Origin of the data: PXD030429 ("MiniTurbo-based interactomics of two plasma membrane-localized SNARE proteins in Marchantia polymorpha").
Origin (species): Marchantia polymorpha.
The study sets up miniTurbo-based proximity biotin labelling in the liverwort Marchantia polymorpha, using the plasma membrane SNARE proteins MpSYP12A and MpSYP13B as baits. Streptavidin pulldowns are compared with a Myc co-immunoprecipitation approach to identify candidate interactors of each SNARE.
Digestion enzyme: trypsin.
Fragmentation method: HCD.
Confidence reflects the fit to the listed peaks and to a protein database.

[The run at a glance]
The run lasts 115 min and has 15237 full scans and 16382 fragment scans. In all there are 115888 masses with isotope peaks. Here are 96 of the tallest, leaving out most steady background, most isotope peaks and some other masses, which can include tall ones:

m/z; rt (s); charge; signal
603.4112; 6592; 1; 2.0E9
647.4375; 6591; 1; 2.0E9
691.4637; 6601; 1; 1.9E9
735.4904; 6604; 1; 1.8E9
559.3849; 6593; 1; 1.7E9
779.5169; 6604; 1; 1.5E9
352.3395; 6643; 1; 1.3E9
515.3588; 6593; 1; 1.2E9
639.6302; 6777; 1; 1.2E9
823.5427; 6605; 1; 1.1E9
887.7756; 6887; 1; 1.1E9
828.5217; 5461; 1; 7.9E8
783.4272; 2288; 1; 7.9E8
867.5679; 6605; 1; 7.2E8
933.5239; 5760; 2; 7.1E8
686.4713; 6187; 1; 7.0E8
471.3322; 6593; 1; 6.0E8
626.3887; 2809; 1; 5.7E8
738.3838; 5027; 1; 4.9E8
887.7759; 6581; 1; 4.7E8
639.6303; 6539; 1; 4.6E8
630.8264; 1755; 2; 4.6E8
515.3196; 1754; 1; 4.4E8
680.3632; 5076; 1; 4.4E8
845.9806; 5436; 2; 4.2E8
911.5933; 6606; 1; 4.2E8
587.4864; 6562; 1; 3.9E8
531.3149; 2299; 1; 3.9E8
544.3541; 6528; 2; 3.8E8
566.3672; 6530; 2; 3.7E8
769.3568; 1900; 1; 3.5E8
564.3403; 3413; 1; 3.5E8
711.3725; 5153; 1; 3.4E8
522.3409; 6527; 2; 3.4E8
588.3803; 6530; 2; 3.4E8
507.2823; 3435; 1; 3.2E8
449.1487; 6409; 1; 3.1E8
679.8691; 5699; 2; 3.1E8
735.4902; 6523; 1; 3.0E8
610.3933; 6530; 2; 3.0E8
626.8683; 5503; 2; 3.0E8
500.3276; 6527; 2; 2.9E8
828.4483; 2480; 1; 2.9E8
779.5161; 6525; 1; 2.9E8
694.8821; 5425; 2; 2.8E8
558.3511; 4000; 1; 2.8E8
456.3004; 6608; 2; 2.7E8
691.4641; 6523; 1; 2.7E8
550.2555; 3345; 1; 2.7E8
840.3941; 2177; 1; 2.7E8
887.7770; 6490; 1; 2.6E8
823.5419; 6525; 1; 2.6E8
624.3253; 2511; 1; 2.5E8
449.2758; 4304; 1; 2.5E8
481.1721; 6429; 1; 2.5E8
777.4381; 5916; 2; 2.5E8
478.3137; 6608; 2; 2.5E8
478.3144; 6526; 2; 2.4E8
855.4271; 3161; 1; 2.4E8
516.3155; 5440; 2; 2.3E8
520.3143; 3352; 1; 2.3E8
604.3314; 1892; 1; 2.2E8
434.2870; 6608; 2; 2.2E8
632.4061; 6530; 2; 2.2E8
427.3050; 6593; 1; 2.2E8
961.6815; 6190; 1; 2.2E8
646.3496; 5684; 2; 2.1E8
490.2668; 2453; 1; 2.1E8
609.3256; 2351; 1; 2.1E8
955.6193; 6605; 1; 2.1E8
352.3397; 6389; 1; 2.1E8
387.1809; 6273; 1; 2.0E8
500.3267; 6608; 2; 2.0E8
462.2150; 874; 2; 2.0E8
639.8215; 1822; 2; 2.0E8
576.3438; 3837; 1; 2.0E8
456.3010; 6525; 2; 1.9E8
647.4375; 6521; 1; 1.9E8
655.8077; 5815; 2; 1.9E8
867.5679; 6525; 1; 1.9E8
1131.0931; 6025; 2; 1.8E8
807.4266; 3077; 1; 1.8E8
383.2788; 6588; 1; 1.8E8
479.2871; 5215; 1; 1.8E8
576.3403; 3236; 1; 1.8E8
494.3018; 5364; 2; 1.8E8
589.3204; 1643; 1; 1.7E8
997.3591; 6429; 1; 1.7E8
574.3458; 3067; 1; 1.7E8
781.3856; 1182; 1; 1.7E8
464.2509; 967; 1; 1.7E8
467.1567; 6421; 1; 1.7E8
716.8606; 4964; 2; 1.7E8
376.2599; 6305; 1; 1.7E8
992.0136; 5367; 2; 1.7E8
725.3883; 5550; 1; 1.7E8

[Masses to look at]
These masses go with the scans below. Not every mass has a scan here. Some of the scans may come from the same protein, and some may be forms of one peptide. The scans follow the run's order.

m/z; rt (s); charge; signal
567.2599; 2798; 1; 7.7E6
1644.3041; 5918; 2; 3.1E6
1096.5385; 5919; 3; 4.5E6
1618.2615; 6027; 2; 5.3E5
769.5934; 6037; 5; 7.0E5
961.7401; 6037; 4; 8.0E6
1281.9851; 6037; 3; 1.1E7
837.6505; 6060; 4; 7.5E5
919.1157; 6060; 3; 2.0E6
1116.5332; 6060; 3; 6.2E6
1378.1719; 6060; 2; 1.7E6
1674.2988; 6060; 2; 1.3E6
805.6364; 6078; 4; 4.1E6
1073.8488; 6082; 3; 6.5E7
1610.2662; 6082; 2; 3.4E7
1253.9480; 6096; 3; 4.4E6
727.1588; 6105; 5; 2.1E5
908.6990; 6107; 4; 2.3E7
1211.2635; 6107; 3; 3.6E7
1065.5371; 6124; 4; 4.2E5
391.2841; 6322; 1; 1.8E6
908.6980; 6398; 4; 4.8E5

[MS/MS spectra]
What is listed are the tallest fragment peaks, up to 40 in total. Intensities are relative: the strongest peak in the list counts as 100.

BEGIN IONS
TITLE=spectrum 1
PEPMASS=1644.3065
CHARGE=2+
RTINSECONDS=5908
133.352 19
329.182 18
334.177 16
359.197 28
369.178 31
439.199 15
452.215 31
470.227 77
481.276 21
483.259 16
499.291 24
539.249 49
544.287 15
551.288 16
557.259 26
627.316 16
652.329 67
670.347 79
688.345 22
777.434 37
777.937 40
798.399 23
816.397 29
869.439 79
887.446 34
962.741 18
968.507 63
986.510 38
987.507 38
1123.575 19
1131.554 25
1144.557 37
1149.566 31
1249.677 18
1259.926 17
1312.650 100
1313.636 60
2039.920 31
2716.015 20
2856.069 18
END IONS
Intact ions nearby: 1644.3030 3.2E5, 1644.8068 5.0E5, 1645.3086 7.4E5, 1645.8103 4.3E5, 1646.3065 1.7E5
Top candidate: EGSITSIQAVYVPADDLTDPAPATTFAHLDAT
Est. probability: 90%
Source protein: ATP synthase subunit beta, chloroplastic (atpB, P06284)
Identified fragments:
| m/z | ion |
|---|---|
| 329.182 | internal SIQ |
| 334.177 | internal AVY |
| 369.178 | b4-H2O+ |
| 470.227 | b5-H2O+ |
| 557.259 | b6-H2O+ |
| 627.316 | y6+ |
| 670.347 | b7-H2O+ |
| 688.345 | b7+ |
| 798.399 | b8-H2O+ |
| 816.397 | b8+ |
| 869.439 | b9-H2O+ |
| 887.446 | b9+ |
| 968.507 | b10-H2O+ |
| 986.510 | b10+ |
| 987.507 | b10+ iso1 |
| 1131.554 | b11-H2O+ |
| 1144.557 | y11+ |
| 1149.566 | b11+ |
| 1312.650 | y13+ |
| 2039.920 | y20+ |

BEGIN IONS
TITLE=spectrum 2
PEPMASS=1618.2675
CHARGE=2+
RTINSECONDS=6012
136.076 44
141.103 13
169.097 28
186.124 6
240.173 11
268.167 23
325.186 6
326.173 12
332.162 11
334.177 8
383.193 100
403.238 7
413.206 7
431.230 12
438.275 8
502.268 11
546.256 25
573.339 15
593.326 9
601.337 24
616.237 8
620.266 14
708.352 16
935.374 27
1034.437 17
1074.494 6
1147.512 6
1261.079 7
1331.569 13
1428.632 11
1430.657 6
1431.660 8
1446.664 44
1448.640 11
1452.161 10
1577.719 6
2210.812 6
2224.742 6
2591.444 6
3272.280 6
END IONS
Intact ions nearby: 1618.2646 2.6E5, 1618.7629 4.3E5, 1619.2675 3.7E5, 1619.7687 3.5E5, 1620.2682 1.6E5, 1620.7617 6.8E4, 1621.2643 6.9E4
Top candidate: GIYPAVDPLDSTSTM[Oxidation]LQPWIVGEEHYETA
Est. probability: 80%
Competing matches: GIYPAVDPLDSTSTMLQPW[Oxidation]IVGEEHYETA [5%]
Source protein: ATP synthase subunit beta, chloroplastic (atpB, P06284)
Identified fragments for the first candidate:
| m/z | ion |
|---|---|
| 136.076 | Y immonium |
| 268.167 | internal PAV |
| 326.173 | internal DPL |
| 332.162 | internal YPA |
| 334.177 | b3+ |
| 383.193 | internal PAVD |
| 413.206 | internal PLDS |
| 431.230 | b4+ |
| 502.268 | b5+ |
| 573.339 | a6+ |
| 593.326 | internal PAVDPL |
| 601.337 | b6+ |
| 620.266 | y5+ |
| 935.374 | y8+ |
| 1034.437 | y9+ |
| 1147.512 | y10+ |
| 1430.657 | y12+ |
| 1431.660 | y12+ iso1 |

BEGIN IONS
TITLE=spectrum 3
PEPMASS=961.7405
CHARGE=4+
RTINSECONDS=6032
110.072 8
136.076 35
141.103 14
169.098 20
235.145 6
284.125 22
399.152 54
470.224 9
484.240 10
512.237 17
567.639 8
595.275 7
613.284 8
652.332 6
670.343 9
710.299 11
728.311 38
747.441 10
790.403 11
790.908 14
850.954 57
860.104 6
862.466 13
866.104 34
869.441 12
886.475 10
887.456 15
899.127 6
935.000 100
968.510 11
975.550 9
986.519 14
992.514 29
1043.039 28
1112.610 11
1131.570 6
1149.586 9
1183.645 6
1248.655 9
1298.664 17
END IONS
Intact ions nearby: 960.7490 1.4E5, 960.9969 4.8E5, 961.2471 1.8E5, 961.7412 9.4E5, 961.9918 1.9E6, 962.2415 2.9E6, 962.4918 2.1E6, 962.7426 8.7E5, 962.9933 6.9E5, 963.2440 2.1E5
Relative to scan 1, this peptide measures about 556.33 Da heavier. The peaks in common include that scan's b9+, b10+ and b11+. Shifted by that mass: that scan's y6+ to 1183.645 (y11+ here).
Top candidate: EGSITSIQAVYVPADDLTDPAPATTFAHLDATTVLSR
Est. probability: 90%
Source protein: ATP synthase subunit beta, chloroplastic (atpB, P06284)
Identified fragments:
| m/z | ion |
|---|---|
| 110.072 | H immonium |
| 136.076 | Y immonium |
| 141.103 | internal PA-CO |
| 169.098 | internal PA |
| 284.125 | internal PAD |
| 399.152 | internal PADD |
| 470.224 | b5-H2O+ |
| 512.237 | internal PADDL |
| 567.639 | y16+++ |
| 613.284 | internal PADDLT |
| 670.343 | b7-H2O+ |
| 747.441 | y7+ |
| 850.954 | y16++ |
| 862.466 | y8+ |
| 866.104 | y25+++ |
| 869.441 | b9-H2O+ |
| 886.475 | y17++ |
| 887.456 | b9+ |
| 899.127 | y26+++ |
| 935.000 | y18++ |
| 968.510 | b10-H2O+ |
| 975.550 | y9+ |
| 986.519 | b10+ |
| 992.514 | y19++ |
| 1043.039 | y20++ |
| 1112.610 | y10+ |
| 1131.570 | b11-H2O+ |
| 1149.586 | b11+ |
| 1183.645 | y11+ |
| 1248.655 | b12+ |
| 1298.664 | y25++ |

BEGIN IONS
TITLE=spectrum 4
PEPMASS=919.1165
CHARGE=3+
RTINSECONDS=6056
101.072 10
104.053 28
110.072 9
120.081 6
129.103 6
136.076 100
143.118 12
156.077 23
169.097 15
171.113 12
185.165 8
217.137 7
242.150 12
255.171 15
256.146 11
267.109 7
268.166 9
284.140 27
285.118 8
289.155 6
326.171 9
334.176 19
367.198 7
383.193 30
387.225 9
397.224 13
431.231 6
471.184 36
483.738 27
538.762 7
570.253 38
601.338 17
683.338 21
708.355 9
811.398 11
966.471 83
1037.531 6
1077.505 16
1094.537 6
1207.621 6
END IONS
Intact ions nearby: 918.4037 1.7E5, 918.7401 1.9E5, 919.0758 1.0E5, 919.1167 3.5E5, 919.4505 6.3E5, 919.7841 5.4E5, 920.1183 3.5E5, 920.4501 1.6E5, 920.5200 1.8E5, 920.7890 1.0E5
Top candidate: GIYPAVDPLDSTSTMLQPWIVGEEH
Est. probability: 99%
Source protein: ATP synthase subunit beta, chloroplastic (atpB, P06284)
Identified fragments:
| m/z | ion |
|---|---|
| 101.072 | Q immonium |
| 104.053 | M immonium |
| 110.072 | H immonium |
| 136.076 | Y immonium |
| 143.118 | a2+ |
| 156.077 | y1+ |
| 169.097 | internal PA |
| 171.113 | b2+ |
| 242.150 | internal LQ |
| 256.146 | internal PW-CO |
| 267.109 | y2-H2O+ |
| 268.166 | internal PAV |
| 284.140 | internal PW |
| 285.118 | y2+ |
| 326.171 | internal DPL |
| 334.176 | b3+ |
| 383.193 | internal PAVD |
| 397.224 | internal PWI |
| 431.231 | b4+ |
| 471.184 | y4+ |
| 483.738 | y8++ |
| 538.762 | y9-H2O++ |
| 570.253 | y5+ |
| 601.338 | b6+ |
| 683.338 | y6+ |
| 966.471 | y8+ |
| 1077.505 | y9-NH3+ |
| 1094.537 | y9+ |
| 1207.621 | y10+ |

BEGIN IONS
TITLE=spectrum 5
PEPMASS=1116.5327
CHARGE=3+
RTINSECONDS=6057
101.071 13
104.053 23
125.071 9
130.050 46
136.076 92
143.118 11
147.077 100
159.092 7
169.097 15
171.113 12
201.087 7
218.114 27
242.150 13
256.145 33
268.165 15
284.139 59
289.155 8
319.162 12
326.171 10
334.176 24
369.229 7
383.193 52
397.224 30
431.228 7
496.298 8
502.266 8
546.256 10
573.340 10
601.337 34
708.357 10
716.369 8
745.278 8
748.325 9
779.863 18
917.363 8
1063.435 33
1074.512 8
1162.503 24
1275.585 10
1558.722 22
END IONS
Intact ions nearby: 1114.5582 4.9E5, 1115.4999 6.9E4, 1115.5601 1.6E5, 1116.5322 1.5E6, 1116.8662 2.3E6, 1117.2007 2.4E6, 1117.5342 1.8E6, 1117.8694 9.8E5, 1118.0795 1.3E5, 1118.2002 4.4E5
Compared with scan 4, the neutral mass is about 592.25 Da heavier. The two peak together, so the shorter may have broken off the longer in the ion source. The peaks in common include scan 4's b2+, b3+, b4+ and b6+. Shifted by that mass: scan 4's y1+ to 748.325 (y6+ here), y4+ to 1063.435 (y9+ here), y5+ to 1162.503 (y10+ here), y6+ to 1275.585 (y11+ here), y8+ to 1558.722 (y13+ here).
Top candidate: GIYPAVDPLDSTSTMLQPWIVGEEHYETAQ
Est. probability: 90%
Source protein: ATP synthase subunit beta, chloroplastic (atpB, P06284)
Identified fragments:
| m/z | ion |
|---|---|
| 101.071 | Q immonium |
| 104.053 | M immonium |
| 130.050 | y1-NH3+ |
| 136.076 | Y immonium |
| 143.118 | a2+ |
| 147.077 | y1+ |
| 159.092 | W immonium |
| 169.097 | internal PA |
| 171.113 | b2+ |
| 201.087 | y2-NH3+ |
| 218.114 | y2+ |
| 242.150 | internal LQ |
| 256.145 | internal PW-CO |
| 268.165 | internal PAV |
| 284.139 | internal PW |
| 319.162 | y3+ |
| 326.171 | internal DPL |
| 334.176 | b3+ |
| 383.193 | internal PAVD |
| 397.224 | internal PWI |
| 431.228 | b4+ |
| 502.266 | b5+ |
| 573.340 | a6+ |
| 601.337 | b6+ |
| 716.369 | b7+ |
| 748.325 | y6+ |
| 779.863 | y13++ |
| 1063.435 | y9+ |
| 1162.503 | y10+ |
| 1275.585 | y11+ |
| 1558.722 | y13+ |

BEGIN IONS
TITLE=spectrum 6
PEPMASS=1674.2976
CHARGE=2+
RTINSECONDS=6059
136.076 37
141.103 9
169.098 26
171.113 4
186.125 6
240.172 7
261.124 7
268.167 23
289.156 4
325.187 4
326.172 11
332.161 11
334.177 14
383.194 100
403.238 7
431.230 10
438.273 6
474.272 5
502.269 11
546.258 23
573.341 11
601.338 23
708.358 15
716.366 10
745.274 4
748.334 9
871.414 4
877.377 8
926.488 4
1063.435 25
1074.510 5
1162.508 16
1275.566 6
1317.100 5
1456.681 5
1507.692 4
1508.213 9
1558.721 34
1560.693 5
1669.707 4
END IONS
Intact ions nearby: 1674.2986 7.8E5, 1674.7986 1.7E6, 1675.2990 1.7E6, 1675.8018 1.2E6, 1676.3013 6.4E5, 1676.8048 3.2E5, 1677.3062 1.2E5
The same neutral mass as scan 5, at another charge and at about the same time. Recurring here: scan 5's b5+, b6+, b7+, y6+, y9+, y10+, y11+ and y13+.
Top candidate: GIYPAVDPLDSTSTMLQPWIVGEEHYETAQ
Est. probability: 90%
Source protein: ATP synthase subunit beta, chloroplastic (atpB, P06284)
Identified fragments:
| m/z | ion |
|---|---|
| 136.076 | Y immonium |
| 141.103 | internal PA-CO |
| 169.098 | internal PA |
| 171.113 | b2+ |
| 261.124 | internal YP |
| 268.167 | internal PAV |
| 326.172 | internal DPL |
| 332.161 | internal YPA |
| 334.177 | b3+ |
| 383.194 | internal PAVD |
| 403.238 | a4+ |
| 431.230 | b4+ |
| 474.272 | a5+ |
| 502.269 | b5+ |
| 573.341 | a6+ |
| 601.338 | b6+ |
| 716.366 | b7+ |
| 748.334 | y6+ |
| 877.377 | y7+ |
| 926.488 | b9+ |
| 1063.435 | y9+ |
| 1162.508 | y10+ |
| 1275.566 | y11+ |
| 1507.692 | y27++ |
| 1558.721 | y13+ |

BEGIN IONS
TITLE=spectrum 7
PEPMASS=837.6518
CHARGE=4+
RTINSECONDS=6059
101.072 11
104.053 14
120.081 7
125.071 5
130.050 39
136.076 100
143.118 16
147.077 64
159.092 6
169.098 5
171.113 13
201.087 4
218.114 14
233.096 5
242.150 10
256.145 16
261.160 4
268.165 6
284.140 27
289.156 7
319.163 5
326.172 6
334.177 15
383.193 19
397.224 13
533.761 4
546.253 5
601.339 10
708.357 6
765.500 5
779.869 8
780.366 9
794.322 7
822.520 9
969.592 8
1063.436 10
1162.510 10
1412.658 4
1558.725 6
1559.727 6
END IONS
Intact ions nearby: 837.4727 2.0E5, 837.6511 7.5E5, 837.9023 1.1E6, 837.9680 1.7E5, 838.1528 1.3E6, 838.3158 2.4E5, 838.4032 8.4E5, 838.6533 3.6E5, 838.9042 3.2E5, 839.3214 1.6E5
The same neutral mass as scan 5, in a different charge state and at about the same time. Recurring here: that scan's b6+, y1+, y2+, y3+, y9+, y10+, y13+ and y13++.
Top candidate: GIYPAVDPLDSTSTMLQPWIVGEEHYETAQ
Est. probability: 90%
Source protein: ATP synthase subunit beta, chloroplastic (atpB, P06284)
Identified fragments:
| m/z | ion |
|---|---|
| 101.072 | Q immonium |
| 104.053 | M immonium |
| 130.050 | y1-NH3+ |
| 136.076 | Y immonium |
| 143.118 | a2+ |
| 147.077 | y1+ |
| 159.092 | W immonium |
| 169.098 | internal PA |
| 171.113 | b2+ |
| 201.087 | y2-NH3+ |
| 218.114 | y2+ |
| 233.096 | internal TM |
| 242.150 | internal LQ |
| 256.145 | internal PW-CO |
| 268.165 | internal PAV |
| 284.140 | internal PW |
| 319.163 | y3+ |
| 326.172 | internal DPL |
| 334.177 | b3+ |
| 383.193 | internal PAVD |
| 397.224 | internal PWI |
| 601.339 | b6+ |
| 779.869 | y13++ |
| 780.366 | y13++ iso1 |
| 1063.436 | y9+ |
| 1162.510 | y10+ |
| 1558.725 | y13+ |
| 1559.727 | y13+ iso1 |

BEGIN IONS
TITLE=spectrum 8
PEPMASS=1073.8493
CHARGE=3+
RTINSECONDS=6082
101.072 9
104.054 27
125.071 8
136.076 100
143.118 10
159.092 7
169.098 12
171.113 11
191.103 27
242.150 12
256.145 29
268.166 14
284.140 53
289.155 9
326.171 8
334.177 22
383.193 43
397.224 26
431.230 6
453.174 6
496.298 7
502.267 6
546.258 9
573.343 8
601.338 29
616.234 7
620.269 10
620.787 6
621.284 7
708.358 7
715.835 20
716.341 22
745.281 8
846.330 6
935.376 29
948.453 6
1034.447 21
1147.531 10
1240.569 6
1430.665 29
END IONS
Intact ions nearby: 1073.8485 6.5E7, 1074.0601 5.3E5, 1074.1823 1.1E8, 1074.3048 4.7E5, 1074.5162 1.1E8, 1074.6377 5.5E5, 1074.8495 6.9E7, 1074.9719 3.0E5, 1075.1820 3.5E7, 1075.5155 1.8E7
Compared with scan 5, the neutral mass is about 128.05 Da lighter. Shared peaks include scan 5's b2+, b3+, b4+, b5+ and b6+. Moved by the same mass: that scan's y6+ to 620.269 (y5+ here), y9+ to 935.376 (y8+ here), y10+ to 1034.447 (y9+ here), y11+ to 1147.531 (y10+ here), y13+ to 1430.665 (y12+ here).
Top candidate: GIYPAVDPLDSTSTMLQPWIVGEEHYETA
Est. probability: 90%
Source protein: ATP synthase subunit beta, chloroplastic (atpB, P06284)
Identified fragments:
| m/z | ion |
|---|---|
| 101.072 | Q immonium |
| 104.054 | M immonium |
| 136.076 | Y immonium |
| 143.118 | a2+ |
| 159.092 | W immonium |
| 169.098 | internal PA |
| 171.113 | b2+ |
| 191.103 | y2+ |
| 242.150 | internal LQ |
| 256.145 | internal PW-CO |
| 268.166 | internal PAV |
| 284.140 | internal PW |
| 326.171 | internal DPL |
| 334.177 | b3+ |
| 383.193 | internal PAVD |
| 397.224 | internal PWI |
| 431.230 | b4+ |
| 453.174 | internal GEEH |
| 502.267 | b5+ |
| 573.343 | a6+ |
| 601.338 | b6+ |
| 620.269 | y5+ |
| 715.835 | y12++ |
| 716.341 | y12++ iso1 |
| 935.376 | y8+ |
| 1034.447 | y9+ |
| 1147.531 | y10+ |
| 1430.665 | y12+ |

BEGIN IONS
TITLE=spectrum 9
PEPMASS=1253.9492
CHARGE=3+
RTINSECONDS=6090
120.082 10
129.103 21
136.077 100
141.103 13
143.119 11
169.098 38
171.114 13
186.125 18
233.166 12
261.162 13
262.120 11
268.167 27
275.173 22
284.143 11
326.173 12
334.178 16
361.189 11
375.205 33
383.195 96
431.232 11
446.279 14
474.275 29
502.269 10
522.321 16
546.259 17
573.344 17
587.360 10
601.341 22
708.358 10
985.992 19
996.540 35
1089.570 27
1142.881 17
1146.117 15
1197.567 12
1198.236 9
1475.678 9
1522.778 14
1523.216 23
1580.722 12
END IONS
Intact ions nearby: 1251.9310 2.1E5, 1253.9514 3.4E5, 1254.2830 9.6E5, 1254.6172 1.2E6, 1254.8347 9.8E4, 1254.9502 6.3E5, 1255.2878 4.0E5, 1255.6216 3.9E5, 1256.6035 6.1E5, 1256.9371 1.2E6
Compared with scan 6, this peptide measures about 412.25 Da heavier. Shared peaks include that scan's b2+, b3+, b4+, b5+ and b6+. Shifted by that mass: that scan's y9+ to 1475.678 (y13+ here).
Top candidate: GIYPAVDPLDSTSTMLQPWIVGEEHYETAQGVKQ
Est. probability: 60%
Source protein: ATP synthase subunit beta, chloroplastic (atpB, P06284), if the peptide is right
Identified fragments:
| m/z | ion |
|---|---|
| 136.077 | Y immonium |
| 143.119 | a2+ |
| 171.114 | b2+ |
| 268.167 | internal PAV |
| 275.173 | y2+ |
| 326.173 | internal DPL |
| 334.178 | b3+ |
| 383.195 | internal PAVD |
| 431.232 | b4+ |
| 474.275 | a5+ |
| 502.269 | b5+ |
| 573.344 | a6+ |
| 601.341 | b6+ |
| 985.992 | y17++ |
| 1475.678 | y13+ |

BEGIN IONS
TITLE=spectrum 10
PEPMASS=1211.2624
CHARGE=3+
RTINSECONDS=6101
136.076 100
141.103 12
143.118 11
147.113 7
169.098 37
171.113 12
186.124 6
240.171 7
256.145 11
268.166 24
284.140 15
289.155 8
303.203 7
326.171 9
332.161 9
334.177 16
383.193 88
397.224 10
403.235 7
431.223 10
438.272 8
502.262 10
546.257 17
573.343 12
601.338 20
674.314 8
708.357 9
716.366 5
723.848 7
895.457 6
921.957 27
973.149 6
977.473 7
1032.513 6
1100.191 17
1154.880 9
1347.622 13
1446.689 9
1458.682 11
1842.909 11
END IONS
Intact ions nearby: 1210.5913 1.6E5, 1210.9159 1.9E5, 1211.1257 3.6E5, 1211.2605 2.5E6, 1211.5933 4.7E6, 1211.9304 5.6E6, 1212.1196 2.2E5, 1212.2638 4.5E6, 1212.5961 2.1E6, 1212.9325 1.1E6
Relative to scan 6, this peptide measures about 284.18 Da heavier. The peaks in common include scan 6's b2+, b3+, b6+ and b7+. Shifted by that mass: scan 6's y6+ to 1032.513 (y9+ here), y9+ to 1347.622 (y12+ here), y10+ to 1446.689 (y13+ here), y13+ to 1842.909 (y16+ here).
Top candidate: GIYPAVDPLDSTSTMLQPWIVGEEHYETAQGVK
Est. probability: 90%
Source protein: ATP synthase subunit beta, chloroplastic (atpB, P06284)
Identified fragments:
| m/z | ion |
|---|---|
| 136.076 | Y immonium |
| 141.103 | internal PA-CO |
| 143.118 | a2+ |
| 147.113 | y1+ |
| 169.098 | internal PA |
| 171.113 | b2+ |
| 256.145 | internal PW-CO |
| 268.166 | internal PAV |
| 284.140 | internal PW |
| 303.203 | y3+ |
| 326.171 | internal DPL |
| 332.161 | internal YPA |
| 334.177 | b3+ |
| 383.193 | internal PAVD |
| 397.224 | internal PWI |
| 573.343 | a6+ |
| 601.338 | b6+ |
| 674.314 | y12++ |
| 716.366 | b7+ |
| 723.848 | y13++ |
| 895.457 | y8+ |
| 921.957 | y16++ |
| 977.473 | y17-NH3++ |
| 1032.513 | y9+ |
| 1347.622 | y12+ |
| 1446.689 | y13+ |
| 1842.909 | y16+ |

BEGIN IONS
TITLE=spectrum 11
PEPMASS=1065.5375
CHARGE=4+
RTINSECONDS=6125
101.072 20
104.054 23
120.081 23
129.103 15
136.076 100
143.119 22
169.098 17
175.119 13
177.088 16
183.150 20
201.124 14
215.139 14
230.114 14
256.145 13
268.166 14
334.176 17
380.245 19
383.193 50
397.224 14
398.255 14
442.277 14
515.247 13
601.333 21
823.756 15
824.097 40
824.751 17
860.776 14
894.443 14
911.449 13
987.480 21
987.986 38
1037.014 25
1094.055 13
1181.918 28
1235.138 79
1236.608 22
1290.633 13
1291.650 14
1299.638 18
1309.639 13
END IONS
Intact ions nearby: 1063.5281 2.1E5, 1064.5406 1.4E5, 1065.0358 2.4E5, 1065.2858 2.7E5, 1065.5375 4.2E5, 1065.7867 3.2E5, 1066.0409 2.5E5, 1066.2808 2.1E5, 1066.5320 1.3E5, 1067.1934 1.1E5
Top candidate: GIYPAVDPLDSTSTMLQPWIVGEEHYETAQGVKQTLQR selected as M+1
Est. probability: 60%
Source protein: ATP synthase subunit beta, chloroplastic (atpB, P06284), if the peptide is right
Identified fragments:
| m/z | ion |
|---|---|
| 101.072 | Q immonium |
| 104.054 | M immonium |
| 136.076 | Y immonium |
| 143.119 | a2+ |
| 169.098 | internal PA |
| 175.119 | y1+ |
| 215.139 | internal TL |
| 230.114 | internal QT |
| 268.166 | internal PAV |
| 334.176 | b3+ |
| 383.193 | internal PAVD |
| 397.224 | internal PWI |
| 601.333 | b6+ |
| 823.756 | y21+++ |
| 824.097 | y21+++ iso1 |
| 894.443 | y15++ |
| 987.480 | y17++ |
| 987.986 | y17++ iso1 |
| 1037.014 | y18++ |
| 1235.138 | y21++ |
| 1290.633 | y22-NH3++ |

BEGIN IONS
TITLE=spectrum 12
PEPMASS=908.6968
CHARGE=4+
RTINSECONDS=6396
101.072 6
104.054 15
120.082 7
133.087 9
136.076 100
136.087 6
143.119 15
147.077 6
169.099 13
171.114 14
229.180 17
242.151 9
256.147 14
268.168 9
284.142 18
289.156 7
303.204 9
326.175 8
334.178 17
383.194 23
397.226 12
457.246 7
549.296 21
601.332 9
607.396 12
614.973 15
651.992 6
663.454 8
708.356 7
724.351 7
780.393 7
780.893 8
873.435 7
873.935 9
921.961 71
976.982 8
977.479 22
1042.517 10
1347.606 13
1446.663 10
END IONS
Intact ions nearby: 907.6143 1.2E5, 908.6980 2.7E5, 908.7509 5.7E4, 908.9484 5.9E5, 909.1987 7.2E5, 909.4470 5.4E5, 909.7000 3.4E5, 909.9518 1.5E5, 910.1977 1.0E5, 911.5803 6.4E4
Same neutral mass as scan 10, in a different charge state, but 5 min later. The peaks in common include scan 10's b2+, b3+, b6+, y3+, y12+ and y16++.
Top candidate: GIYPAVDPLDSTSTMLQPWIVGEEHYETAQGVK
Est. probability: 90%
Source protein: ATP synthase subunit beta, chloroplastic (atpB, P06284)
Identified fragments:
| m/z | ion |
|---|---|
| 101.072 | Q immonium |
| 104.054 | M immonium |
| 136.076 | Y immonium |
| 143.119 | a2+ |
| 169.099 | internal PA |
| 171.114 | b2+ |
| 242.151 | internal LQ |
| 256.147 | internal PW-CO |
| 268.168 | internal PAV |
| 284.142 | internal PW |
| 303.204 | y3+ |
| 326.175 | internal DPL |
| 334.178 | b3+ |
| 383.194 | internal PAVD |
| 397.226 | internal PWI |
| 601.332 | b6+ |
| 614.973 | y16+++ |
| 780.393 | y14++ |
| 780.893 | y14++ iso1 |
| 873.435 | y15++ |
| 873.935 | y15++ iso1 |
| 921.961 | y16++ |
| 976.982 | y17-H2O++ |
| 977.479 | y17-NH3++ |
| 1042.517 | y18++ |
| 1347.606 | y12+ |

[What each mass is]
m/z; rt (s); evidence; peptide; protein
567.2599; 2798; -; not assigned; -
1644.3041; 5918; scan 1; EGSITSIQAVYVPADDLTDPAPATTFAHLDAT; atpB
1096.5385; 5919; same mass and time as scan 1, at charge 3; EGSITSIQAVYVPADDLTDPAPATTFAHLDAT; atpB
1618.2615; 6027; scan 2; GIYPAVDPLDSTSTM[Oxidation]LQPWIVGEEHYETA (site uncertain); atpB
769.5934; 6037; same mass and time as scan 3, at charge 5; EGSITSIQAVYVPADDLTDPAPATTFAHLDATTVLSR; atpB
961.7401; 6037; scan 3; EGSITSIQAVYVPADDLTDPAPATTFAHLDATTVLSR; atpB
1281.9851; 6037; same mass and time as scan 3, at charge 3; EGSITSIQAVYVPADDLTDPAPATTFAHLDATTVLSR; atpB
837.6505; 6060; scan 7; GIYPAVDPLDSTSTMLQPWIVGEEHYETAQ; atpB
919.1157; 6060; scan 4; GIYPAVDPLDSTSTMLQPWIVGEEH; atpB
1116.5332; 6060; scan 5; GIYPAVDPLDSTSTMLQPWIVGEEHYETAQ; atpB
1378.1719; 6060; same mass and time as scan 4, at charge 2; GIYPAVDPLDSTSTMLQPWIVGEEH; atpB
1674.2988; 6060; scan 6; GIYPAVDPLDSTSTMLQPWIVGEEHYETAQ; atpB
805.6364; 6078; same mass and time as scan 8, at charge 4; GIYPAVDPLDSTSTMLQPWIVGEEHYETA; atpB
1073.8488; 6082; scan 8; GIYPAVDPLDSTSTMLQPWIVGEEHYETA; atpB
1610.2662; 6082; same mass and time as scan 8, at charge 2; GIYPAVDPLDSTSTMLQPWIVGEEHYETA; atpB
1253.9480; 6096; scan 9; GIYPAVDPLDSTSTMLQPWIVGEEHYETAQGVKQ (uncertain); atpB, if the peptide is right
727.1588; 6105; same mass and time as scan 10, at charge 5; GIYPAVDPLDSTSTMLQPWIVGEEHYETAQGVK; atpB
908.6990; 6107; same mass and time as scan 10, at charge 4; GIYPAVDPLDSTSTMLQPWIVGEEHYETAQGVK; atpB
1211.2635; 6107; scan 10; GIYPAVDPLDSTSTMLQPWIVGEEHYETAQGVK; atpB
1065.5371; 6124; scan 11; GIYPAVDPLDSTSTMLQPWIVGEEHYETAQGVKQTLQR selected as M+1 (uncertain); atpB, if the peptide is right
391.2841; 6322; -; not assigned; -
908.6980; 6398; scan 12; GIYPAVDPLDSTSTMLQPWIVGEEHYETAQGVK; atpB

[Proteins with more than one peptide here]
- Scans 1, 2, 3, 4, 5, 6, 7, 8, 10 and 12: 6 peptides of ATP synthase subunit beta, chloroplastic (atpB, P06284). These scans cover residues 316-352 and 358-390 of its 492 residues. Scans 9 and 11 may belong here too.